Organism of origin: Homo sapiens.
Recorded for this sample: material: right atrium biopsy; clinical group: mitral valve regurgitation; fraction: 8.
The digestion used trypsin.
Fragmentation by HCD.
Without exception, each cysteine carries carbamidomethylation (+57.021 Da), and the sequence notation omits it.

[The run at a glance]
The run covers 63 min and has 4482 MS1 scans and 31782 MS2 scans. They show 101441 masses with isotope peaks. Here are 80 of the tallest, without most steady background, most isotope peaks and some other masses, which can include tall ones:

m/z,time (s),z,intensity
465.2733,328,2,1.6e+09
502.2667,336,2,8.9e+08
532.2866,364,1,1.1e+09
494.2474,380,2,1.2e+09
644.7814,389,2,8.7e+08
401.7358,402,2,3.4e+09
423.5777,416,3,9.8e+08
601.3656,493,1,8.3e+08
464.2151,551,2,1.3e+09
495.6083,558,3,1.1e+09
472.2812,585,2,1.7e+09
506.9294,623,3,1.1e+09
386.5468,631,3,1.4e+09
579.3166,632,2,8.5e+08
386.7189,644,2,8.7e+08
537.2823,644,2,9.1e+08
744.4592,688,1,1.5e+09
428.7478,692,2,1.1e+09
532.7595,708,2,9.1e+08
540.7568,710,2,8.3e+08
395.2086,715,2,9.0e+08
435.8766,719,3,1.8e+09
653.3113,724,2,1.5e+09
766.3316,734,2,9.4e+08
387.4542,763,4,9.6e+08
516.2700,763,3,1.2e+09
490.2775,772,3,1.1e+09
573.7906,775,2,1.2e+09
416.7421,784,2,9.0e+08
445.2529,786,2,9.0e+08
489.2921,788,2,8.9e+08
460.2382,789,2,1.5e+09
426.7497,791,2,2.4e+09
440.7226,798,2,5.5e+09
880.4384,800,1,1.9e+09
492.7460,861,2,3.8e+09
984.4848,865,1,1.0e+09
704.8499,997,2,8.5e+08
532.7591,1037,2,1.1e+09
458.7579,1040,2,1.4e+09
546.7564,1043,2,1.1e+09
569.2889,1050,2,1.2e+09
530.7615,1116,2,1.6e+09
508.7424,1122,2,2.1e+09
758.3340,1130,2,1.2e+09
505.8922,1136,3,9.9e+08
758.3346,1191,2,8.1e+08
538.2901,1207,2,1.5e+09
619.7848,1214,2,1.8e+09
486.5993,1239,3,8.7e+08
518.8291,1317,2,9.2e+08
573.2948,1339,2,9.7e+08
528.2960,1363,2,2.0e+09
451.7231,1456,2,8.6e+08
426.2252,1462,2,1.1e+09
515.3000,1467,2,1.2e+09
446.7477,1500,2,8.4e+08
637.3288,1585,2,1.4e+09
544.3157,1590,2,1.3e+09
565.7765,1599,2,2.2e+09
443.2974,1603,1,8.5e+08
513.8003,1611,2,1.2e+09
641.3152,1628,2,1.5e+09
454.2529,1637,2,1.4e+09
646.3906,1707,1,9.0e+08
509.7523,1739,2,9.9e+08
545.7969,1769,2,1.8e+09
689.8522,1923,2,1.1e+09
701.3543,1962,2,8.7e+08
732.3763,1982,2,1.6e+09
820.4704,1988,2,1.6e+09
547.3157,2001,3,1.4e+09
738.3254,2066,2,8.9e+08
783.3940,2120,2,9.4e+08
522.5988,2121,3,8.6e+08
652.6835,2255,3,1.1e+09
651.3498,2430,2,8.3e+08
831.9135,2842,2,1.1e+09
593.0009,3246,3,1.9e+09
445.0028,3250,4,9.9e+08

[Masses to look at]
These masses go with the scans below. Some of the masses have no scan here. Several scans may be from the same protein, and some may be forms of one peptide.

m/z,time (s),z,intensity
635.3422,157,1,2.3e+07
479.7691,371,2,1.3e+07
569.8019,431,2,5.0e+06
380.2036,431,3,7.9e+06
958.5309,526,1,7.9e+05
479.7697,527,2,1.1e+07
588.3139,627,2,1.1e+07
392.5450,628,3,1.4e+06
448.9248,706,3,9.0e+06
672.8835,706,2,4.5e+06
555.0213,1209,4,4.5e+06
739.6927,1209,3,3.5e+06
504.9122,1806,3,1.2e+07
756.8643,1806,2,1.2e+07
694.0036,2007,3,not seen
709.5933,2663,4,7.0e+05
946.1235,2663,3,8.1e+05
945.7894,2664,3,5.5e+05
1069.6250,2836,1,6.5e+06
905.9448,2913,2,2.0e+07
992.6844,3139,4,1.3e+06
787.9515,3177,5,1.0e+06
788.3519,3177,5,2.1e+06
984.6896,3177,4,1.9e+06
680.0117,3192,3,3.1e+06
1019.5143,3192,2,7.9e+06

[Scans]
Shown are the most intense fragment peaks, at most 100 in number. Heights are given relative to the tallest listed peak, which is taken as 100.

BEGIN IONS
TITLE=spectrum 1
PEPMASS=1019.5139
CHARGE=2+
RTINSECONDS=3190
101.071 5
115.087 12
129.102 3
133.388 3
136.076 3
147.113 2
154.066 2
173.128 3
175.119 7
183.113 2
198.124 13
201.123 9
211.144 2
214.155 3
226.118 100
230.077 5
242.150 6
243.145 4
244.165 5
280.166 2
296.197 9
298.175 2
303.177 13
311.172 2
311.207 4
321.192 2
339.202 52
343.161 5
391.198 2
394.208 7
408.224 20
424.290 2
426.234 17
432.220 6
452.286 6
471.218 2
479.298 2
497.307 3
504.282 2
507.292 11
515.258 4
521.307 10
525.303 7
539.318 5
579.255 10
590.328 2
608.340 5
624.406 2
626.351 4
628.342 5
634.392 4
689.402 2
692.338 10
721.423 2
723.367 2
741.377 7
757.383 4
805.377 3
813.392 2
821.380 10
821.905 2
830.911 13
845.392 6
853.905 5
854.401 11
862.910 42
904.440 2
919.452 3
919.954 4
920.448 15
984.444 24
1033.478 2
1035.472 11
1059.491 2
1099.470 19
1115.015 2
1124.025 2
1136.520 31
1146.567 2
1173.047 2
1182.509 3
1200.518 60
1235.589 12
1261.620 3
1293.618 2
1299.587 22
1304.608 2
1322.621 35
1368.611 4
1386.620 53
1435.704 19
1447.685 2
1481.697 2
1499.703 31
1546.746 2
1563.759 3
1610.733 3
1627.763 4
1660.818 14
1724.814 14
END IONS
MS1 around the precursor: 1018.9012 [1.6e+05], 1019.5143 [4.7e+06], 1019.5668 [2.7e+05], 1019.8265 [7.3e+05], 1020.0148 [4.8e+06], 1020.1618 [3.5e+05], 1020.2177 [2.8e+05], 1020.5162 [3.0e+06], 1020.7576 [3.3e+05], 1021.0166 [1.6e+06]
Peak annotations:
y1 +R 175.119
y2 +Q 303.177
y3 +E 432.220
y4 +M[+15.9949] 579.255
y5 +I 692.338
y6 +E 821.380
y7 +Y 984.444
y8 +D 1099.470
y9 +T 1200.518
y10 +V 1299.587
y11 +S 1386.620
y12 +L 1499.703
y13 +Q 1627.763
y14 +P 1724.814
y14^2 862.910
y15^2 +I 919.452
b2 +LS 201.123
b5 +IPQ 539.318
y4-CH4SO 515.258
y5-CH4SO 628.342
y6-CH4SO 757.383
y7-CH4SO 920.448
y8-CH4SO 1035.472
y9-CH4SO 1136.520
y9-H2O 1182.509
y10-CH4SO 1235.589
y11-CH4SO 1322.621
y11-H2O 1368.611
y12-CH4SO 1435.704
y12-H2O 1481.697
y13-CH4SO 1563.759
y13-NH3 1610.733
y13-H2O^2 805.377
y14-CH4SO 1660.818
y14-CH4SO^2 830.911
y14-H2O^2 853.905
y14-NH3^2 854.401
b2-H2O 183.113
b3-H2O 296.197
b5-H2O 521.307
b6-H2O 634.392
b7-H2O 721.423
a2 173.128
int PQ-CO 198.124
int IP 211.144
int QL-CO 214.155
int PQ 226.118
int QL 242.150
int SIP-H2O 280.166
int SIP 298.175
int IPQ 339.202
int SIPQ 426.234
int IPQL 452.286
int PQLSV 525.303
int PQLSVT 626.351
immonium Q 101.071
immonium Y 136.076
y15^2 isotope 919.954
Leading candidate: LSIPQLSVTDYEIM[+15.9949]EQR
Probability correct: 99%
Not ruled out: none
Protein: Dystrophin (DMD, P11532)

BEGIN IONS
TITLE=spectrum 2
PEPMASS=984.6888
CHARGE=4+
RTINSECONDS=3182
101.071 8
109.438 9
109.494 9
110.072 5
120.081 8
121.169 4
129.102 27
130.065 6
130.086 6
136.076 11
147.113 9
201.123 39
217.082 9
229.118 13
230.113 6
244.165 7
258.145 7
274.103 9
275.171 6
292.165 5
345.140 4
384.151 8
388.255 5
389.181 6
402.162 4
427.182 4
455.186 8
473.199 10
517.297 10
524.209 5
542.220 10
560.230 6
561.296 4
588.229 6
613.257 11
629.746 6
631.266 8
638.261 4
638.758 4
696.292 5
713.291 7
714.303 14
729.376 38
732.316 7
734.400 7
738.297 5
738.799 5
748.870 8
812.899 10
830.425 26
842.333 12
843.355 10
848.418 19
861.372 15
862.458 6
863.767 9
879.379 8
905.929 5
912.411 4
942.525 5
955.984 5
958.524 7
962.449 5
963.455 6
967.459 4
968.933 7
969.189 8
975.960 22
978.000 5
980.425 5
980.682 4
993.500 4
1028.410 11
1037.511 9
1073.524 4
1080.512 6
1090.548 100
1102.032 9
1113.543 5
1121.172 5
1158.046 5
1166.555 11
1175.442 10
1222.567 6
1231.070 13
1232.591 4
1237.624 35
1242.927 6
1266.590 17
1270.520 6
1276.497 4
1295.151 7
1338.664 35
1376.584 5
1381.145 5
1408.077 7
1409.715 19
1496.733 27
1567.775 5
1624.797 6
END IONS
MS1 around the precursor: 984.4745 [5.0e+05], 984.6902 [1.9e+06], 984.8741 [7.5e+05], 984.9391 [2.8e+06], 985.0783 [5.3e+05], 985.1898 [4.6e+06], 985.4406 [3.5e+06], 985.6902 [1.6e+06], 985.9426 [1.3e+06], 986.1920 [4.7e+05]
Peak annotations:
y1 +K 147.113
y2 +Q 275.171
y3 +L 388.255
y4 +E 517.297
y6 +PD 729.376
y7 +T 830.425
y8 +K 958.524
y9^2 +Y 561.296
y15^2 955.984
y16^2 +Y 1037.511
y17^2 +E 1102.032
y18^2 +E 1166.555
y19^2 +E 1231.070
y20^2 +A 1266.590
y22^2 +TQ 1381.145
b2 +DL 229.118
b6 713.291
b7 +E 842.333
b8 +W 1028.410
b9 +M[+15.9949] 1175.442
b9^2 588.229
b10 +T 1276.497
b10^2 638.758
b12^2 +QA 738.297
b22^2 1408.077
y1-H2O 129.102
y1-NH3 130.086
y2-NH3 258.145
y18-NH3^2 1158.046
y19-NH3^2 1222.567
b4-H2O 427.182
b10-H2O^2 629.746
a2 201.123
precursor-NH3^4 980.425
immonium Q 101.071
immonium H 110.072
immonium F 120.081
immonium Y 136.076
b12^2 isotope 738.799
precursor-NH3^4 isotope 980.682
Leading candidate: DLSEMHEWM[+15.9949]TQAEEEYLERDFEYKTPDELQK
Probability correct: 99%
Not ruled out: none
Protein: Dystrophin (DMD, P11532)

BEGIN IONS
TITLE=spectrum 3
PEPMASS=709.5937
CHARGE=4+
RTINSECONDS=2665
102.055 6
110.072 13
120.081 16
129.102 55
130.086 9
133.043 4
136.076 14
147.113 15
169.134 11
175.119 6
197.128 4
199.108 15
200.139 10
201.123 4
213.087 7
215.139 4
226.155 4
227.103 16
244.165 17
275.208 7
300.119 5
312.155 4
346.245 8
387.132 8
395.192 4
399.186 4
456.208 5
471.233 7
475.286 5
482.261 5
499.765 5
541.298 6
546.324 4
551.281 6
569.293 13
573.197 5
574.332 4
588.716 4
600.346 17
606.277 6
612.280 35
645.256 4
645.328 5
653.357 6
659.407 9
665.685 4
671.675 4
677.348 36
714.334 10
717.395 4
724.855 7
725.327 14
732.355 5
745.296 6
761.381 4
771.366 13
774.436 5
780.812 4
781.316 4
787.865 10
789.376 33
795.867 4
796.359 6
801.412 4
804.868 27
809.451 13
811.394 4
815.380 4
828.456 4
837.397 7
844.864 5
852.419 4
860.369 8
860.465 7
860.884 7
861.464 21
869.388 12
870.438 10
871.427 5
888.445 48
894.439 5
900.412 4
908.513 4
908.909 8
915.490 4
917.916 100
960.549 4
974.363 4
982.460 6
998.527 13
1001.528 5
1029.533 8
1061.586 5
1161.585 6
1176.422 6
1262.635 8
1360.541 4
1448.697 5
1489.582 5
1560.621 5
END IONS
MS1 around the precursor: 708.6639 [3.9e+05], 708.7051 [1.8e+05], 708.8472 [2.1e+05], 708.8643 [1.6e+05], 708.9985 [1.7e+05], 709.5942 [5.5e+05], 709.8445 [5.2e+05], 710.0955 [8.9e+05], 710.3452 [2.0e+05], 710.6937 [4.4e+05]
Peak annotations:
y1 +K 147.113
y2 +K 275.208
y3 +A 346.245
y4 +E 475.286
y5 +A 546.324
y6 +L 659.407
y7 +D 774.436
y8 +S 861.464
y9 +H 998.527
y9^2 499.765
y10 +Y 1161.585
y11 +T 1262.635
y13 +GE 1448.697
y13^2 724.855
y14^2 +C 804.868
y15^2 +E 869.388
y16^2 +P 917.916
y16^3 612.280
b3 +SPD 300.119
b4 +V 399.186
b5 +G 456.208
b6 +L 569.293
b7 +Y 732.355
b8 +G 789.376
b9 +V 888.445
b10 +I 1001.528
y1-H2O 129.102
y1-NH3 130.086
y14-H2O^2 795.867
y14-NH3^2 796.359
y15-NH3^2 860.884
y16-H2O^2 908.909
b6-H2O 551.281
b8-H2O 771.366
b9-H2O 870.438
a6 541.298
a8 761.381
int PE-CO 199.108
int AK 200.139
int PD 213.087
int PE 227.103
int PDV 312.155
int PEC 387.132
int PDVGL 482.261
int PECGE 573.197
int PDVGLY 645.328
immonium E 102.055
immonium H 110.072
immonium C(cam) 133.043
immonium Y 136.076
Leading candidate: SPDVGLYGVIPECGETYHSDLAEAKK
Probability correct: 98%
Not ruled out: none
Protein: Ras GTPase-activating-like protein IQGAP1 (IQGAP1, P46940)

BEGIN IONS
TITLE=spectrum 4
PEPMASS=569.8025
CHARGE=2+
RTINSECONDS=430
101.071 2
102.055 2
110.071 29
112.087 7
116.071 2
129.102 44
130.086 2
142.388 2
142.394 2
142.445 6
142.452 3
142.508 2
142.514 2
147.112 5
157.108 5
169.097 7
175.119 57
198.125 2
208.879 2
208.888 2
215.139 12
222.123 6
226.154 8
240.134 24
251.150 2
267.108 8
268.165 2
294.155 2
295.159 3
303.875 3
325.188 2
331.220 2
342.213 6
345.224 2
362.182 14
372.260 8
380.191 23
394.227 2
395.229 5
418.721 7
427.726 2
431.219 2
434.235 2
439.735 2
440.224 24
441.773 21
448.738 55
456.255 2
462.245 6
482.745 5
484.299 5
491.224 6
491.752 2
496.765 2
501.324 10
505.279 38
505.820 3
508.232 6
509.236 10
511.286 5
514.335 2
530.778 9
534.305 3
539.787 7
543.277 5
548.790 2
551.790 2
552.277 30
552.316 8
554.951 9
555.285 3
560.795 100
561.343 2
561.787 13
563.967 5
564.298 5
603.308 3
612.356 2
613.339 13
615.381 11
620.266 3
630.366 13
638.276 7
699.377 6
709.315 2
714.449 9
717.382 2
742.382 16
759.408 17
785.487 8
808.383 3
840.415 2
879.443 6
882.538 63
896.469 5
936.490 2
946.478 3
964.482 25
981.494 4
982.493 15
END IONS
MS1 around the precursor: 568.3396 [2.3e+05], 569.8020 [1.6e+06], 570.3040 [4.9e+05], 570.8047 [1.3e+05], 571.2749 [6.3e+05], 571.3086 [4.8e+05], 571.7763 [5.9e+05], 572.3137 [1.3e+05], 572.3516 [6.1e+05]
Peak annotations:
y1 +R 175.119
y2 +R 331.220
y4 +AV 501.324
y5 +E 630.366
y6 +E 759.408
y7 +H 896.469
y7^2 448.738
y8^2 +L 505.279
b3 +ELH 380.191
b4 +E 509.236
b5 +E 638.276
b6 +A 709.315
b7 +V 808.383
b8 +R 964.482
b8^2 482.745
y1-H2O 157.108
y4-NH3 484.299
y5-H2O 612.356
y5-NH3 613.339
y6-NH3 742.382
y7-NH3 879.443
y7-H2O^2 439.735
y7-NH3^2 440.224
y8-NH3^2 496.765
b3-H2O 362.182
b4-H2O 491.224
b5-H2O 620.266
b8-H2O 946.478
a1 102.055
a2 215.139
a8 936.490
precursor-H2O^2 560.795
int LH 251.150
int HE 267.108
int EAVR 456.255
immonium H 110.071
immonium R-NH3 112.087
Leading candidate: ELHEEAVRR
Probability correct: 99%
Not ruled out: none
Protein: Dystrophin (DMD, P11532)

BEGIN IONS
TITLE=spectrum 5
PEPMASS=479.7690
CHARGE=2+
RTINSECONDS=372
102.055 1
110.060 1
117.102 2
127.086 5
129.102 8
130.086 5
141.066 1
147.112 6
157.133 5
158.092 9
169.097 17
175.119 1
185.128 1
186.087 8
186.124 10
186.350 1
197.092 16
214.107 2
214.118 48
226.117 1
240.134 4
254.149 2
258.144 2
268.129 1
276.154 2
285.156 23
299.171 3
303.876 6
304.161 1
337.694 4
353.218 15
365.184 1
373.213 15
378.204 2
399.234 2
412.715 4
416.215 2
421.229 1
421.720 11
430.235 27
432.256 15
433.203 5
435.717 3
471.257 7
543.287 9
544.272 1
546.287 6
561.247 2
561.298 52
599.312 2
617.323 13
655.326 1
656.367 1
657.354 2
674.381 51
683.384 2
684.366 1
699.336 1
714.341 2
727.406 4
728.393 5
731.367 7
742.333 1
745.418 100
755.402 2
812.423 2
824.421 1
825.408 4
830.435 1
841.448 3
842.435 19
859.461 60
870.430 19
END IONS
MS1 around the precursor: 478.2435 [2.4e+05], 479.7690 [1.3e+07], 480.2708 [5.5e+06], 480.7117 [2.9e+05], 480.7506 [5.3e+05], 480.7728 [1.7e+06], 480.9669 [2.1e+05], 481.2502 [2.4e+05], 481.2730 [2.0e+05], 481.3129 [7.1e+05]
Peak annotations:
y1 +K 147.112
y2 +E 276.154
y3 +R 432.256
y4 +E 561.298
y5 +I 674.381
y5^2 337.694
y6 +A 745.418
y6^2 373.213
y7 +N 859.461
y7^2 430.235
b2 +VN 214.118
b3 +A 285.156
b6 +IER 683.384
b7 +E 812.423
y1-H2O 129.102
y1-NH3 130.086
y2-H2O 258.144
y4-H2O 543.287
y4-NH3 544.272
y5-H2O 656.367
y5-NH3 657.354
y6-H2O 727.406
y6-NH3 728.393
y7-H2O 841.448
y7-NH3 842.435
y7-H2O^2 421.229
y7-NH3^2 421.720
b2-NH3 197.092
b3-NH3 268.129
a2 186.124
precursor-NH3^2 471.257
int AI-CO 157.133
int NA-CO 158.092
int AI 185.128
int NA 186.087
int NAI 299.171
int IER 399.234
immonium E 102.055
Leading candidate: VNAIEREK
Probability correct: 99%
Not ruled out: none
Protein: Dystrophin (DMD, P11532)

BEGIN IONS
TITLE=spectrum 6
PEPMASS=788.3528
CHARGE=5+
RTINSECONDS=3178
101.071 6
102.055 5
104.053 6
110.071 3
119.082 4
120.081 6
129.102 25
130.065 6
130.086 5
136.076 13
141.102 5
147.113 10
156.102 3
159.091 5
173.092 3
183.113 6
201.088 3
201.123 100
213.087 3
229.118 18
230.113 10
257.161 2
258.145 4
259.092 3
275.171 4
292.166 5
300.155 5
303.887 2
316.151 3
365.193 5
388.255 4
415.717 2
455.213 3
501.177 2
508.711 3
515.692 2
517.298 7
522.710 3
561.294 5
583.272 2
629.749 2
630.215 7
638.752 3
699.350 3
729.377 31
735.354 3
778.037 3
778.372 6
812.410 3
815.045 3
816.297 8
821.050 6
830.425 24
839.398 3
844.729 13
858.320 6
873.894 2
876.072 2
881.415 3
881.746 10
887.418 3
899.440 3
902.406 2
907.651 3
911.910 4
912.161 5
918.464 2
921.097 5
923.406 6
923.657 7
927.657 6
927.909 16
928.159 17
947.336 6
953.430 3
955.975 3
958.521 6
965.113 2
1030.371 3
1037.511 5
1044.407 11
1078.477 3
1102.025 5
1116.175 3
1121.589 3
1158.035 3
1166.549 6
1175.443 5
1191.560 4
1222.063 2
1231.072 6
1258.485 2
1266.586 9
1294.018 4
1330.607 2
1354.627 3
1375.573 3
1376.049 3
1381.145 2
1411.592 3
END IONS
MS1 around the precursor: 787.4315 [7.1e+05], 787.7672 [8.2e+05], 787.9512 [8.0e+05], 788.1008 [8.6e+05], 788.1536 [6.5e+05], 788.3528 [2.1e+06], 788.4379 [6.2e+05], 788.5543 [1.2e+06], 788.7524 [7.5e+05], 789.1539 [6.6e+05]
Peak annotations:
y1 +K 147.113
y2 +Q 275.171
y3 +L 388.255
y4 +E 517.298
y6 +PD 729.377
y6^2 365.193
y7 +T 830.425
y7^2 415.717
y8 +K 958.521
y9 +Y 1121.589
y9^2 561.294
y11^2 +FE 699.350
y14^2 +ERD 899.440
y15^2 +L 955.975
y16^2 +Y 1037.511
y17^2 +E 1102.025
y18^2 +E 1166.549
y18^3 778.037
y19^2 +E 1231.072
y19^3 821.050
y20^2 +A 1266.586
y20^3 844.729
y21^2 +Q 1330.607
y21^3 887.418
y22^2 +T 1381.145
y22^3 921.097
b2 +DL 229.118
b3 +S 316.151
b7 858.320
b8 +W 1044.407
b8^2 522.710
b9 +M 1175.443
b10^2 +T 638.752
y1-H2O 129.102
y1-NH3 130.086
y2-H2O 257.161
y2-NH3 258.145
y7-H2O 812.410
y18-NH3^2 1158.035
y19-H2O^2 1222.063
b10-H2O 1258.485
b10-H2O^2 629.749
b12-CH4SO 1411.592
a2 201.123
int AE-CO 173.092
int AE 201.088
int PD 213.087
int TQ 230.113
int EE 259.092
int YK 292.166
int PDEL 455.213
int SEM[+15.9949]H 501.177
int PDELQ 583.272
immonium Q 101.071
immonium E 102.055
immonium M 104.053
immonium H 110.071
immonium F 120.081
immonium Y 136.076
immonium W 159.091
y18^3 isotope 778.372
Leading candidate: DLSEM[+15.9949]HEWMTQAEEEYLERDFEYKTPDELQK at M+2
Probability correct: 85%
Not ruled out: DLSEMHEW[+15.9949]MTQAEEEYLERDFEYKTPDELQK at M+2 (confidence 10%)
Same sequence; the site is what is uncertain.
Protein: Dystrophin (DMD, P11532)

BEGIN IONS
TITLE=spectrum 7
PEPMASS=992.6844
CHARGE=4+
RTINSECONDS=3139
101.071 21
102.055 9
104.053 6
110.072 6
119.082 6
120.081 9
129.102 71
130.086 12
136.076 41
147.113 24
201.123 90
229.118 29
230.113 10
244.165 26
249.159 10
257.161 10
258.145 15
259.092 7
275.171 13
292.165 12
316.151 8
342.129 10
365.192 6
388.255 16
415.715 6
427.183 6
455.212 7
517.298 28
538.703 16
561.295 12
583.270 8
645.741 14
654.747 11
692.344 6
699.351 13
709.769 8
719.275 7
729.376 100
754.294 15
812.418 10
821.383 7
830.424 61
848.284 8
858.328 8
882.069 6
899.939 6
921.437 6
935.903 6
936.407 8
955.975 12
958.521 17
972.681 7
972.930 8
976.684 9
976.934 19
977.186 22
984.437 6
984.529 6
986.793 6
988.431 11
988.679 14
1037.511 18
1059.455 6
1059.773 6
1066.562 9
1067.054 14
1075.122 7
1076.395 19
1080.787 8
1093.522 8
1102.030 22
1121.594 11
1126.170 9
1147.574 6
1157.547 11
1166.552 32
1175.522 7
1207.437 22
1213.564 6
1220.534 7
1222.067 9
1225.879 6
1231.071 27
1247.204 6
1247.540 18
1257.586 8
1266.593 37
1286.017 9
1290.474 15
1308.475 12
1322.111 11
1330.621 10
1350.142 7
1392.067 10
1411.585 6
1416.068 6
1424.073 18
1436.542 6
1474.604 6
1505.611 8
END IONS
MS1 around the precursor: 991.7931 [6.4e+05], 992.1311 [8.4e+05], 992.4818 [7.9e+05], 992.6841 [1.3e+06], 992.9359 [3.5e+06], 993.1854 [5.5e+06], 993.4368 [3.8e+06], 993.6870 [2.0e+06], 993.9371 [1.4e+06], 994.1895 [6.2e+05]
Compared with scan 2, this peptide measures about 31.98 Da heavier. The peaks in common include scan 2's y8, y9^2, y15^2, y16^2, y17^2, y18^2, y19^2 and y20^2. Shifted by that mass, divided by the ion's charge: scan 2's b9 to 1207.437, b10 to 1308.475, b10^2 to 654.747, b12^2 to 754.294, b22^2 to 1424.073.
Peak annotations:
y1 +K 147.113
y2 +Q 275.171
y3 +L 388.255
y4 +E 517.298
y6 +PD 729.376
y6^2 365.192
y7 +T 830.424
y7^2 415.715
y8 +K 958.521
y9^2 +Y 561.295
y11^2 +FE 699.351
y15^2 955.975
y16^2 +Y 1037.511
y17^2 +E 1102.030
y18^2 +E 1166.552
y19^2 +E 1231.071
y20^2 +A 1266.593
y21^2 +Q 1330.621
y26^3 1126.170
y29^3 +SEM[+15.9949] 1247.204
b2 +DL 229.118
b3 +S 316.151
b7 858.328
b8 +W[+31.9898] 1076.395
b8^2 538.703
b9 +M 1207.437
b10 +T 1308.475
b10^2 654.747
b11 +Q 1436.542
b12^2 +A 754.294
b20^2 1286.017
b22^2 +FE 1424.073
b23^2 +Y 1505.611
y1-H2O 129.102
y1-NH3 130.086
y2-H2O 257.161
y2-NH3 258.145
y7-H2O 812.418
y17-NH3^2 1093.522
y18-H2O^2 1157.547
y19-H2O^2 1222.067
y20-H2O^2 1257.586
y21-NH3^2 1322.111
b4-H2O 427.183
b10-H2O 1290.474
b10-H2O^2 645.741
b11-H2O^2 709.769
a2 201.123
precursor-CH4SO^4 976.684
precursor-NH3^4 988.431
int TQ 230.113
int EE 259.092
int YK 292.165
int PDE 342.129
int PDEL 455.212
int PDELQ 583.270
immonium Q 101.071
immonium E 102.055
immonium M 104.053
immonium H 110.072
immonium F 120.081
immonium Y 136.076
precursor-CH4SO^4 isotope 976.934
precursor-CH4SO^4 2nd isotope 977.186
precursor-NH3^4 isotope 988.679
y29^3 isotope 1247.540
Leading candidate: DLSEM[+15.9949]HEW[+31.9898]MTQAEEEYLERDFEYKTPDELQK
Probability correct: 85%
Not ruled out: none
Protein: Dystrophin (DMD, P11532)

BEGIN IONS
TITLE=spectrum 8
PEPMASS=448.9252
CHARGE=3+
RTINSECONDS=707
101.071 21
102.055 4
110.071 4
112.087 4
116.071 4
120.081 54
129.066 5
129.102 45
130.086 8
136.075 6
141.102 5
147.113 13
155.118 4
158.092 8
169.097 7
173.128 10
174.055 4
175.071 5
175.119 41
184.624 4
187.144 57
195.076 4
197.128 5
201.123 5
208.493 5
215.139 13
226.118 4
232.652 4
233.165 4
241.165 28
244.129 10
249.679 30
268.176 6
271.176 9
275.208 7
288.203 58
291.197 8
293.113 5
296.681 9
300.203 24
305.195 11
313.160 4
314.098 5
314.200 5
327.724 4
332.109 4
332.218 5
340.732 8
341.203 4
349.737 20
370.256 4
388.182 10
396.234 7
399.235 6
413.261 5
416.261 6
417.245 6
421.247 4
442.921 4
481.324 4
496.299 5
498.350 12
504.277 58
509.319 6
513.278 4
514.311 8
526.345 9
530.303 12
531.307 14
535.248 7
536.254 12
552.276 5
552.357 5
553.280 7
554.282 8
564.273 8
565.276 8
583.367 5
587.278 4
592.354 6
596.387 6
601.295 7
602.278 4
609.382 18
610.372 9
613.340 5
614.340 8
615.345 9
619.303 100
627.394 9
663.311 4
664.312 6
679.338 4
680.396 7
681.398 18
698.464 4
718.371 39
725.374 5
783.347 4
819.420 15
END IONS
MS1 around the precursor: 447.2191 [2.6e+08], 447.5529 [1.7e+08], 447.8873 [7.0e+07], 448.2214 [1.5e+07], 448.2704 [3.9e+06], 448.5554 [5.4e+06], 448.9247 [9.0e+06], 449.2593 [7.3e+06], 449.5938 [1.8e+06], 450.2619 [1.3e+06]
Peak annotations:
y1 +R 175.119
y2 +I 288.203
y3 +E 417.245
y4 +S 504.277
y5 +D 619.303
y6 +V 718.371
y7 +T 819.420
b3 +KRQ 413.261
b4 +I 526.345
b5 +T 627.394
b5^2 314.200
b7^2 +VD 421.247
y1-NH3 158.092
y2-NH3 271.176
y3-H2O 399.235
y4-NH3^2 244.129
y5-H2O 601.295
y5-NH3 602.278
b2-NH3 268.176
b3-NH3 396.234
b4-NH3 509.319
b5-H2O 609.382
b5-NH3 610.372
b5-H2O^2 305.195
a4 498.350
precursor-H2O^3 442.921
int DSE-H2O 314.098
int DSE 332.109
immonium Q 101.071
immonium E 102.055
immonium R-NH3 112.087
Leading candidate: KRQITVDSEIR
Probability correct: 99%
Not ruled out: none
Protein: Dystrophin (DMD, P11532)

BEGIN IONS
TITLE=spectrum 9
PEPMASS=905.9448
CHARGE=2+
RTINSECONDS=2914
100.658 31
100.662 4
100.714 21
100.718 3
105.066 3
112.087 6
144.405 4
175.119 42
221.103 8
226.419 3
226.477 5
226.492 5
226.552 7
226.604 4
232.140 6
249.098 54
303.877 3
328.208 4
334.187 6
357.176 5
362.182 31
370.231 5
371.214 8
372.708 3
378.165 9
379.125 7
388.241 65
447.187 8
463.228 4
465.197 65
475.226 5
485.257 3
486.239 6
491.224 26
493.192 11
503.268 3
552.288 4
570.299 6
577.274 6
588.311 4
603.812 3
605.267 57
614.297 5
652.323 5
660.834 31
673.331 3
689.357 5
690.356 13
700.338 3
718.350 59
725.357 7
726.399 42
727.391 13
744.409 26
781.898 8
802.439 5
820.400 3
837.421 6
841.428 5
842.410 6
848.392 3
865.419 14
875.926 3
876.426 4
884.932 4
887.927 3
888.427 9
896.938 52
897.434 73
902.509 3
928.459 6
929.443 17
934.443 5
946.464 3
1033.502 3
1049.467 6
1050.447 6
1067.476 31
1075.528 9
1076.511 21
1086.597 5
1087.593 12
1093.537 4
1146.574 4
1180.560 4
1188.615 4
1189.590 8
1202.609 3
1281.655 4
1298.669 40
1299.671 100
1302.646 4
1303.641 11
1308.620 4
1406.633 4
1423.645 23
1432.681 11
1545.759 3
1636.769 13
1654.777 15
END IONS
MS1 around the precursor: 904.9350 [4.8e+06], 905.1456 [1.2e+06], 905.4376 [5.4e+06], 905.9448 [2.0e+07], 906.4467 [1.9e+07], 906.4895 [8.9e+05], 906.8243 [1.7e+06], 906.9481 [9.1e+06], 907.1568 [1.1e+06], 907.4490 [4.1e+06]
Peak annotations:
y1 +R 175.119
y3 +GR 388.241
y4 +D 503.268
y6 +LQ 744.409
y8 +SD 946.464
y9 +F 1093.537
y10^2 +L 603.812
y11^2 +N 660.834
y12^2 +E 725.357
y13^2 +I 781.898
b2 +[-17.0265]-QH 249.098
b3 +I 362.182
b4 +E 491.224
b5 +N 605.267
b6 +L 718.350
b7 +F 865.419
b9 +SD 1067.476
b10 +L 1180.560
b11 +Q 1308.620
b12 +D 1423.645
b14 +GR 1636.769
y3-H2O 370.231
y3-NH3 371.214
y4-H2O 485.257
y4-NH3 486.239
y5-NH3 614.297
y6-H2O 726.399
y7-H2O 841.428
y7-NH3 842.410
y8-H2O 928.459
y8-NH3 929.443
y9-H2O 1075.528
y9-NH3 1076.511
y10-H2O 1188.615
y10-NH3 1189.590
y11-H2O 1302.646
y11-NH3 1303.641
y11-NH3^2 652.323
y12-NH3 1432.681
y13-NH3 1545.759
b6-H2O 700.338
b7-NH3 848.392
b8-H2O 934.443
b9-H2O 1049.467
b9-NH3 1050.447
a2 221.103
a3 334.187
a4 463.228
a5 577.274
a6 690.356
a7 837.421
precursor-H2O^2 896.938
precursor-NH3^2 897.434
int IEN 357.176
immonium R-NH3 112.087
Leading candidate: [-17.0265]-QHIENLFSDLQDGRR
Probability correct: 99%
Not ruled out: none
Protein: Dystrophin (DMD, P11532)

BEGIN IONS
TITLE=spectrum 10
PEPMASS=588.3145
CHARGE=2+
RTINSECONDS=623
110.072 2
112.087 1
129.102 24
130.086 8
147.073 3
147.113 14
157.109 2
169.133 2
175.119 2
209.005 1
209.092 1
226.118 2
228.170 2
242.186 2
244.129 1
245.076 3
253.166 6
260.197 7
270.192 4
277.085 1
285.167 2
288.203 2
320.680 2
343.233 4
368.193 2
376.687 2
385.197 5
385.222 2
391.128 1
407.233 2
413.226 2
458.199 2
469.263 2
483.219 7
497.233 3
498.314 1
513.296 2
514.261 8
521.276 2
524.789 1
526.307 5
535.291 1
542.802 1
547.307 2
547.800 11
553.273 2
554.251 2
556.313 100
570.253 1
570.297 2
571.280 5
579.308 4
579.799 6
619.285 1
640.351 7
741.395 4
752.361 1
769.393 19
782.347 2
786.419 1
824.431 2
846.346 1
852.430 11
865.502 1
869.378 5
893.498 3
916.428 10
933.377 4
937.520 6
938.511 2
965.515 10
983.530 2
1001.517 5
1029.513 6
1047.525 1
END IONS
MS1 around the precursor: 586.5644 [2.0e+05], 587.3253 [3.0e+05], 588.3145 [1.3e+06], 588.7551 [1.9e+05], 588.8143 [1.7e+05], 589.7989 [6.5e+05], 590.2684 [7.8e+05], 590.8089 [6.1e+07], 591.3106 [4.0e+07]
Peak annotations:
y1 +K 147.113
y2 +L 260.197
y3 +M[+15.9949] 407.233
b2 +RQ 285.167
b3 +Q 413.226
b4 +L 526.307
b5 +N 640.351
b5^2 320.680
b6 +E 769.393
b6^2 385.197
b7 +M[+15.9949] 916.428
b8 +L 1029.513
y1-H2O 129.102
y1-NH3 130.086
y2-H2O 242.186
y3-CH4SO 343.233
y8-H2O 1001.517
b6-NH3 752.361
b6-NH3^2 376.687
b7-CH4SO 852.430
b8-CH4SO 965.515
a4 498.314
a6 741.395
precursor-CH4SO^2 556.313
precursor-H2O^2 579.308
precursor-NH3^2 579.799
int NEM[+15.9949] 391.128
immonium R-NH3 112.087
Leading candidate: RQQLNEM[+15.9949]LK
Probability correct: 99%
Not ruled out: none
Protein: Dystrophin (DMD, P11532)

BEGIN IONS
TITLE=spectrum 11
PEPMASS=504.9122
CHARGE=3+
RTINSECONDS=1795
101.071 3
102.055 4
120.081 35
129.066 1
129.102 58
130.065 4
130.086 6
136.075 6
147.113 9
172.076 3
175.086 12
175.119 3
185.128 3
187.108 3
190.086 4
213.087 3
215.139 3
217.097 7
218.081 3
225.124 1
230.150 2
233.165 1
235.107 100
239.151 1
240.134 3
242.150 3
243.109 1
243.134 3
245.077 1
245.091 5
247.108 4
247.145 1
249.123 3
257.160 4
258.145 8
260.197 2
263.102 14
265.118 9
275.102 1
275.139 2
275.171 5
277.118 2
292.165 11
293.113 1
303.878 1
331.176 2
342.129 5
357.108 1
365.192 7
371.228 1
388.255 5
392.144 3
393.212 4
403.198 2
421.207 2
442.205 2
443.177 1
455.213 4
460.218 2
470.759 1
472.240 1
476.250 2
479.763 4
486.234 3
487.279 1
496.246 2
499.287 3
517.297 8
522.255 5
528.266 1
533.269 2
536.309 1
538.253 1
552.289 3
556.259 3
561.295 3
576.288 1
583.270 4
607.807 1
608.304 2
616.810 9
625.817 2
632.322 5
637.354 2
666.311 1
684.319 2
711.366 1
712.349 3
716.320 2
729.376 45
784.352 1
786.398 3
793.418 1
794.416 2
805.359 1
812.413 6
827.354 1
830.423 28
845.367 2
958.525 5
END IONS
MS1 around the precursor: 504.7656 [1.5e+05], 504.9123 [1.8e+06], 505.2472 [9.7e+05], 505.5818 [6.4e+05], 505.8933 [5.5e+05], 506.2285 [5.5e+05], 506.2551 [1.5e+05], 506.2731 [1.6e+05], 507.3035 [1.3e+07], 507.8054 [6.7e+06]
Compared with scan 2, the neutral mass is about 2423.01 Da lighter. Recurring here: scan 2's y1, y2, y3, y4, y6, y7, y8 and y9^2.
Peak annotations:
y1 +K 147.113
y2 +Q 275.171
y3 +L 388.255
y4 +E 517.297
y5 +D 632.322
y6 +P 729.376
y6^2 365.192
y7 +T 830.423
y8 +K 958.525
y8^2 479.763
y9^2 +Y 561.295
y10^2 +E 625.817
b2 +DF 263.102
b3 +E 392.144
b6 +YKT 784.352
y1-H2O 129.102
y1-NH3 130.086
y2-H2O 257.160
y2-NH3 258.145
y3-NH3 371.228
y4-H2O 499.287
y6-H2O 711.366
y6-NH3 712.349
y7-H2O 812.413
y8-H2O^2 470.759
y9-H2O^2 552.289
y10-H2O^2 616.810
b2-H2O 245.091
a2 235.107
int PD 213.087
int EL-CO 215.139
int EL-H2O 225.124
int KT 230.150
int LQ 242.150
int EL 243.134
int DE 245.077
int FE-CO 249.123
int EY-CO 265.118
int EY-H2O 275.102
int FE 277.118
int YK 292.165
int EY 293.113
int PDE 342.129
int YKT 393.212
int EYK-H2O 403.198
int EYK 421.207
int TPDE 443.177
int PDEL 455.213
int EYKT 522.255
int PDELQ 583.270
immonium Q 101.071
immonium E 102.055
immonium F 120.081
immonium Y 136.075
Leading candidate: DFEYKTPDELQK
Probability correct: 99%
Not ruled out: none
Protein: Dystrophin (DMD, P11532)

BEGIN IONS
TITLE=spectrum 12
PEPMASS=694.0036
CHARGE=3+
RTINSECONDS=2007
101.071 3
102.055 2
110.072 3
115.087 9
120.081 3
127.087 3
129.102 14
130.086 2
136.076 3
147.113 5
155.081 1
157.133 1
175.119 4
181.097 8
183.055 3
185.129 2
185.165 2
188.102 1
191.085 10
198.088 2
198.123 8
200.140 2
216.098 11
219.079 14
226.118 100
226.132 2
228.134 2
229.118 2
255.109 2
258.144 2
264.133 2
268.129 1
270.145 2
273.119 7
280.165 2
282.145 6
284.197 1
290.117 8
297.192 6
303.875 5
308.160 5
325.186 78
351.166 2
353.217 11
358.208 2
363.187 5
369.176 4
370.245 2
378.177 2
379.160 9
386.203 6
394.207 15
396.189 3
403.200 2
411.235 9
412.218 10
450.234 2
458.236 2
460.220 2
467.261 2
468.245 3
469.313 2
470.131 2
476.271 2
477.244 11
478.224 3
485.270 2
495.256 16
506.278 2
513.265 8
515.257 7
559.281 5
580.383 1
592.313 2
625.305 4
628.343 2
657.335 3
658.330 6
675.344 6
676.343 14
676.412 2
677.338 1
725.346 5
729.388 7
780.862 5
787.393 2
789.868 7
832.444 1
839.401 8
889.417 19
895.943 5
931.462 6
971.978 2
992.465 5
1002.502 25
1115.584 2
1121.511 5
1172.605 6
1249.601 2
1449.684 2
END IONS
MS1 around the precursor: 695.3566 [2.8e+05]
Peak annotations:
y1 +K 147.113
y3 +SE 363.187
y4 +L 476.271
y7 +NLE 832.444
y8 +C 992.465
y9 +E 1121.511
y10 +K 1249.601
y10^2 625.305
y12 +AE 1449.684
y12^2 725.346
y13^2 +E 789.868
y14^2 +V 839.401
y15^2 +L 895.943
y16^2 +A 931.462
b2 +M[+15.9949]A 219.079
b3 +A 290.117
b4 +L 403.200
y1-H2O 129.102
y1-NH3 130.086
y2-H2O 258.144
y13-H2O^2 780.862
b2-CH4SO 155.081
b3-CH4SO 226.118
a2 191.085
immonium E 102.055
Leading candidate: M[+15.9949]AALVEAEKECNLELSEK
Probability correct: 99%
Not ruled out: none
Protein: Myomegalin (PDE4DIP, Q5VU43)

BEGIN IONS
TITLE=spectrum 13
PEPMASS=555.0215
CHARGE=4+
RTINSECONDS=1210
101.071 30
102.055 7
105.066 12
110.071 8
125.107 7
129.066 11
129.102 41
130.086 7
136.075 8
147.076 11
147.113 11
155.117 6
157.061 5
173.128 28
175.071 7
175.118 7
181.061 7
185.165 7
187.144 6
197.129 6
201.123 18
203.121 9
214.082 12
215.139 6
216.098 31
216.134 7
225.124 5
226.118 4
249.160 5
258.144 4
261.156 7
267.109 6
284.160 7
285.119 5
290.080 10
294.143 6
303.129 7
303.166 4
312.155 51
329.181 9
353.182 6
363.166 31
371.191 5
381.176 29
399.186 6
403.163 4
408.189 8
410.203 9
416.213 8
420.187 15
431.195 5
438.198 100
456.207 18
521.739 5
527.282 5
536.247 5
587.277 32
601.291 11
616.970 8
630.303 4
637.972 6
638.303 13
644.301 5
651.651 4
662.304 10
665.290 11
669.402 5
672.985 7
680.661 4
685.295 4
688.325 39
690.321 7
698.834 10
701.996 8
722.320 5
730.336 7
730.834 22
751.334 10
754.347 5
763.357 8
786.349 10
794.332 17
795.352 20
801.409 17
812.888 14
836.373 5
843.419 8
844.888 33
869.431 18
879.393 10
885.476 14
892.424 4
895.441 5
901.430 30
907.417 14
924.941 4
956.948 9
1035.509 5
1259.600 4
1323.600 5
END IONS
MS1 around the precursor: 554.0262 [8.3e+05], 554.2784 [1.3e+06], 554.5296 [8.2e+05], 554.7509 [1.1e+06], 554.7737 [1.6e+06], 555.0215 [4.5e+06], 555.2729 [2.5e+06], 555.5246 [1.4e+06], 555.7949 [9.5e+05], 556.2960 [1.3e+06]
Peak annotations:
y1 +K 147.113
y2 +N 261.156
y3 +M[+15.9949] 408.189
y4 +Q 536.247
y5 +E 665.290
y6 +E 794.332
y7 +L 907.417
y8 +K 1035.509
y10 +CQ 1323.600
y10^2 662.304
y11^2 +H 730.834
y12^2 +E 795.352
y13^2 +V 844.888
y14^2 +L 901.430
y14^3 601.291
y16^3 +SQ 672.985
y17^3 +S 701.996
b2 +LS 201.123
b4 +SQ 416.213
y1-H2O 129.102
y1-NH3 130.086
y6-CH4SO 730.336
y7-CH4SO 843.419
y10-CH4SO 1259.600
y10-CH4SO^2 630.303
y11-CH4SO^2 698.834
y11-NH3^2 722.320
y12-CH4SO^2 763.357
y12-H2O^2 786.349
y13-CH4SO^2 812.888
y13-NH3^2 836.373
y14-CH4SO^2 869.431
y14-H2O^2 892.424
y15-NH3^2 956.948
b4-NH3 399.186
a2 173.128
int SSQ-H2O 285.119
int SSQ 303.129
int SQL 329.181
immonium Q 101.071
immonium E 102.055
immonium H 110.071
Leading candidate: LSSQLVEHCQKLEEQM[+15.9949]NK
Probability correct: 99%
Not ruled out: none
Protein: Dystrophin (DMD, P11532)

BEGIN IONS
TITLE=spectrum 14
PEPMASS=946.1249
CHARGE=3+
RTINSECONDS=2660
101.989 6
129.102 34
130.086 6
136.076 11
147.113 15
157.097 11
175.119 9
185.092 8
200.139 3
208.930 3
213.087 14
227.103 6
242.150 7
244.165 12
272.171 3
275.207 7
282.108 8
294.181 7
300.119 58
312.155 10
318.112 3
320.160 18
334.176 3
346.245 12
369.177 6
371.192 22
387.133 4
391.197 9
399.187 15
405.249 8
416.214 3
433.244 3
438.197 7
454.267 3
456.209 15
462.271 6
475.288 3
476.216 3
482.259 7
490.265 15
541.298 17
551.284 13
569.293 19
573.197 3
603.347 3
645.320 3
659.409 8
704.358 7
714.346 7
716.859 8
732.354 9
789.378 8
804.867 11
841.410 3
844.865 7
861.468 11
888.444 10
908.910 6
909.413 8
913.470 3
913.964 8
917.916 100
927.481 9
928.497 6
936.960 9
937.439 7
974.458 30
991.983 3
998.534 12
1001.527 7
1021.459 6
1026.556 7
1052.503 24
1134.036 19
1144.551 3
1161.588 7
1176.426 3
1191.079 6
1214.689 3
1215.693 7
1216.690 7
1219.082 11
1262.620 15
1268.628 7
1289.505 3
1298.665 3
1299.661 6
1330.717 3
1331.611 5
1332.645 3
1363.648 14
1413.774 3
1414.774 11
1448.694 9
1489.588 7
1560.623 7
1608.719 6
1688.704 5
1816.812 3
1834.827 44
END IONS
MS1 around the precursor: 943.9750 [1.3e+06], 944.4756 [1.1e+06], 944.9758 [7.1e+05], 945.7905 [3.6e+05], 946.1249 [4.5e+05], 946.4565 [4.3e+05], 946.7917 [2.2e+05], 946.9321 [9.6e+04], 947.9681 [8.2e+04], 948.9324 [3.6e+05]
Peak annotations:
y1 +K 147.113
y2 +K 275.207
y3 +A 346.245
y4 +E 475.288
y6 +LA 659.409
y8 +SD 861.468
y9 +H 998.534
y10 +Y 1161.588
y13 +GET 1448.694
y14 +C 1608.719
y14^2 804.867
y16 +PE 1834.827
y16^2 917.916
y17^2 +I 974.458
y19^2 +GV 1052.503
y20^2 +Y 1134.036
y22^2 +GL 1219.082
y23^2 +V 1268.628
b2 +SP 185.092
b3 +D 300.119
b4 +V 399.187
b5 +G 456.209
b6 +L 569.293
b7 +Y 732.354
b8 +G 789.378
b9 +V 888.444
b10 +I 1001.527
y1-H2O 129.102
y1-NH3 130.086
y16-H2O 1816.812
y16-H2O^2 908.910
b3-H2O 282.108
b5-H2O 438.197
b6-H2O 551.284
b7-H2O 714.346
a2 157.097
a4 371.192
a6 541.298
a7 704.358
int AK 200.139
int PD 213.087
int PE 227.103
int PDV 312.155
int YGV 320.160
int GLY 334.176
int PDVG 369.177
int PEC 387.133
int GLYG 391.197
int VGLY 433.244
int PDVGL 482.259
int PECGE 573.197
int PDVGLY 645.320
immonium Y 136.076
y16-H2O^2 isotope 909.413
Leading candidate: SPDVGLYGVIPECGETYHSDLAEAKK at M+1
Probability correct: 99%
Not ruled out: none
Protein: Ras GTPase-activating-like protein IQGAP1 (IQGAP1, P46940)

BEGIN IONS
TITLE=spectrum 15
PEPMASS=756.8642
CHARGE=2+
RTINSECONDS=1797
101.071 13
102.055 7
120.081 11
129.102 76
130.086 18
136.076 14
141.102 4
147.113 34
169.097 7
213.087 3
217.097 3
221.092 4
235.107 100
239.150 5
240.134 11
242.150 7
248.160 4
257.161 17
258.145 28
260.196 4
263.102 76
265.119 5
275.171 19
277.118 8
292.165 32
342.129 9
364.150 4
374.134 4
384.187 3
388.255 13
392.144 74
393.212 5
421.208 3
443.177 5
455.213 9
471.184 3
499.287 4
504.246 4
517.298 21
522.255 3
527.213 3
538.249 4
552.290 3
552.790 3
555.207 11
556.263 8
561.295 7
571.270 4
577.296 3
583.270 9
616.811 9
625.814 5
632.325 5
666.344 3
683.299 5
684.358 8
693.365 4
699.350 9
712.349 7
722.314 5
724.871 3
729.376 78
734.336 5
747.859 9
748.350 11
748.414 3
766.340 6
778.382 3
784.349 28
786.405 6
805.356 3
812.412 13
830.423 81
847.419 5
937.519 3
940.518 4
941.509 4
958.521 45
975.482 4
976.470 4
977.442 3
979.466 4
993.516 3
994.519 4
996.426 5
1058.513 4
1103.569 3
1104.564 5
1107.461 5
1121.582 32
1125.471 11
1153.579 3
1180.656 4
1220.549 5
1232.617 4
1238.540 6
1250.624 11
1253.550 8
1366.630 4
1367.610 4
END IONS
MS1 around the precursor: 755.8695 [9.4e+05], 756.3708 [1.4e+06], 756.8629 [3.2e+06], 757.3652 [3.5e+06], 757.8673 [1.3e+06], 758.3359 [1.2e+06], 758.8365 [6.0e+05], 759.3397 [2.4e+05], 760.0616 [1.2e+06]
The same neutral mass as scan 11, in a different charge state and at about the same time. The peaks in common include scan 11's y3, y4, y5, y6, y7, y8, y9^2 and y10^2.
Peak annotations:
y1 +K 147.113
y2 +Q 275.171
y3 +L 388.255
y4 +E 517.298
y5 +D 632.325
y6 +P 729.376
y7 +T 830.423
y8 +K 958.521
y9 +Y 1121.582
y9^2 561.295
y10 +E 1250.624
y10^2 625.814
y11^2 +F 699.350
b2 +DF 263.102
b3 +E 392.144
b4 +Y 555.207
b5 +K 683.299
b6 +T 784.349
b8 +PD 996.426
b9 +E 1125.471
y1-H2O 129.102
y1-NH3 130.086
y2-H2O 257.161
y2-NH3 258.145
y4-H2O 499.287
y6-NH3 712.349
y7-H2O 812.412
y9-H2O 1103.569
y9-NH3 1104.564
y9-H2O^2 552.290
y10-H2O 1232.617
y10-H2O^2 616.811
b3-H2O 374.134
b6-H2O 766.340
b9-H2O 1107.461
b10-H2O 1220.549
a2 235.107
a3 364.150
a4 527.213
precursor-H2O^2 747.859
precursor-NH3^2 748.350
int PD 213.087
int LQ 242.150
int FE 277.118
int YK 292.165
int PDE 342.129
int YKT 393.212
int EYK 421.208
int TPDE 443.177
int PDEL 455.213
int EYKT 522.255
int PDELQ 583.270
immonium Q 101.071
immonium E 102.055
immonium F 120.081
immonium Y 136.076
y9-H2O^2 isotope 552.790
Leading candidate: DFEYKTPDELQK
Probability correct: 99%
Not ruled out: none
Protein: Dystrophin (DMD, P11532)

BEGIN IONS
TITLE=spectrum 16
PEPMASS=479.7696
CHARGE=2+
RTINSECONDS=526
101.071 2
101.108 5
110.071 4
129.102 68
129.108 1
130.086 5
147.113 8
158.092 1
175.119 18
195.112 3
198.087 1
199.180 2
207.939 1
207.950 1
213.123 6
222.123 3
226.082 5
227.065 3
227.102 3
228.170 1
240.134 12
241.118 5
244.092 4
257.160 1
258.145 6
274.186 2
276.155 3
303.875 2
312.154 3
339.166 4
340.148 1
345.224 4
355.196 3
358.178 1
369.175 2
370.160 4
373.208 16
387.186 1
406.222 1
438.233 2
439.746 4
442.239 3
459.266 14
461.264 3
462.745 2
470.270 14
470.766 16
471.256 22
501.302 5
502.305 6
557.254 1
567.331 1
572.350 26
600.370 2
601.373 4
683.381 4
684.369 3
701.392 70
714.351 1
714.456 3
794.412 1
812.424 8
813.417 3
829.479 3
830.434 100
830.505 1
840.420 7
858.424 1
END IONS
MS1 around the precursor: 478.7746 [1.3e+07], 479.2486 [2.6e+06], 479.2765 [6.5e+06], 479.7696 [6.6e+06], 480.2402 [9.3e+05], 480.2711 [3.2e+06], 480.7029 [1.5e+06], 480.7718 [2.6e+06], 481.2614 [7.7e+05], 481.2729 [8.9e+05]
Peak annotations:
y1 +R 175.119
y2 +V 274.186
y3 +A 345.224
y4 +N 459.266
y5 +L 572.350
y6 +E 701.392
y7 +E 830.434
b2 +KE 258.145
b3 +E 387.186
y1-NH3 158.092
y2-NH3 257.160
y4-NH3 442.239
y6-H2O 683.381
y6-NH3 684.369
y7-H2O 812.424
b2-H2O 240.134
b2-NH3 241.118
b3-H2O 369.175
b3-NH3 370.160
a1 101.108
precursor-H2O^2 470.766
precursor-NH3^2 471.256
Leading candidate: KEELNAVR
Probability correct: 99%
Not ruled out: none
Protein: Dystrophin (DMD, P11532)

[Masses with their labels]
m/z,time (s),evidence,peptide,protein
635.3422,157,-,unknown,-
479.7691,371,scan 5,VNAIEREK,DMD
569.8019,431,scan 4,ELHEEAVRR,DMD
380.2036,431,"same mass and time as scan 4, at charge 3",ELHEEAVRR,DMD
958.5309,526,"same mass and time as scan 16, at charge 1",KEELNAVR,DMD
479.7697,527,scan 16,KEELNAVR,DMD
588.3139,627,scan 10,RQQLNEM[+15.9949]LK,DMD
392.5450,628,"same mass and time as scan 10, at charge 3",RQQLNEM[+15.9949]LK,DMD
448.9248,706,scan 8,KRQITVDSEIR,DMD
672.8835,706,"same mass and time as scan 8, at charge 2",KRQITVDSEIR,DMD
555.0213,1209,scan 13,LSSQLVEHCQKLEEQM[+15.9949]NK,DMD
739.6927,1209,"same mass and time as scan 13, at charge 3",LSSQLVEHCQKLEEQM[+15.9949]NK,DMD
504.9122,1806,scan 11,DFEYKTPDELQK,DMD
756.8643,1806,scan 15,DFEYKTPDELQK,DMD
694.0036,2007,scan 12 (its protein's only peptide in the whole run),M[+15.9949]AALVEAEKECNLELSEK,PDE4DIP (rests on one peptide)
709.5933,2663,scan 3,SPDVGLYGVIPECGETYHSDLAEAKK,IQGAP1
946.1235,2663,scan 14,SPDVGLYGVIPECGETYHSDLAEAKK at M+1,IQGAP1
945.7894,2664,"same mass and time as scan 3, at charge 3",SPDVGLYGVIPECGETYHSDLAEAKK,IQGAP1
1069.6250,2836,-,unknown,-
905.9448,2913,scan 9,[-17.0265]-QHIENLFSDLQDGRR,DMD
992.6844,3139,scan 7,DLSEM[+15.9949]HEW[+31.9898]MTQAEEEYLERDFEYKTPDELQK,DMD
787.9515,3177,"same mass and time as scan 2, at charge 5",DLSEMHEWM[+15.9949]TQAEEEYLERDFEYKTPDELQK,DMD
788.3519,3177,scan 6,DLSEM[+15.9949]HEWMTQAEEEYLERDFEYKTPDELQK at M+2 (site uncertain),DMD
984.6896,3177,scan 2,DLSEMHEWM[+15.9949]TQAEEEYLERDFEYKTPDELQK,DMD
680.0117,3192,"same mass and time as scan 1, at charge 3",LSIPQLSVTDYEIM[+15.9949]EQR,DMD
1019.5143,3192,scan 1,LSIPQLSVTDYEIM[+15.9949]EQR,DMD

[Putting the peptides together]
- Scans 1, 2, 4, 5, 6, 7, 8, 9, 10, 11, 13, 15 and 16: 10 peptides of Dystrophin (DMD, P11532). These scans cover residues 35-49, 711-721, 763-770, 962-978, 1032-1049, 1165-1195, 1353-1361, 1923-1930 and 2572-2580 of its 3685 residues.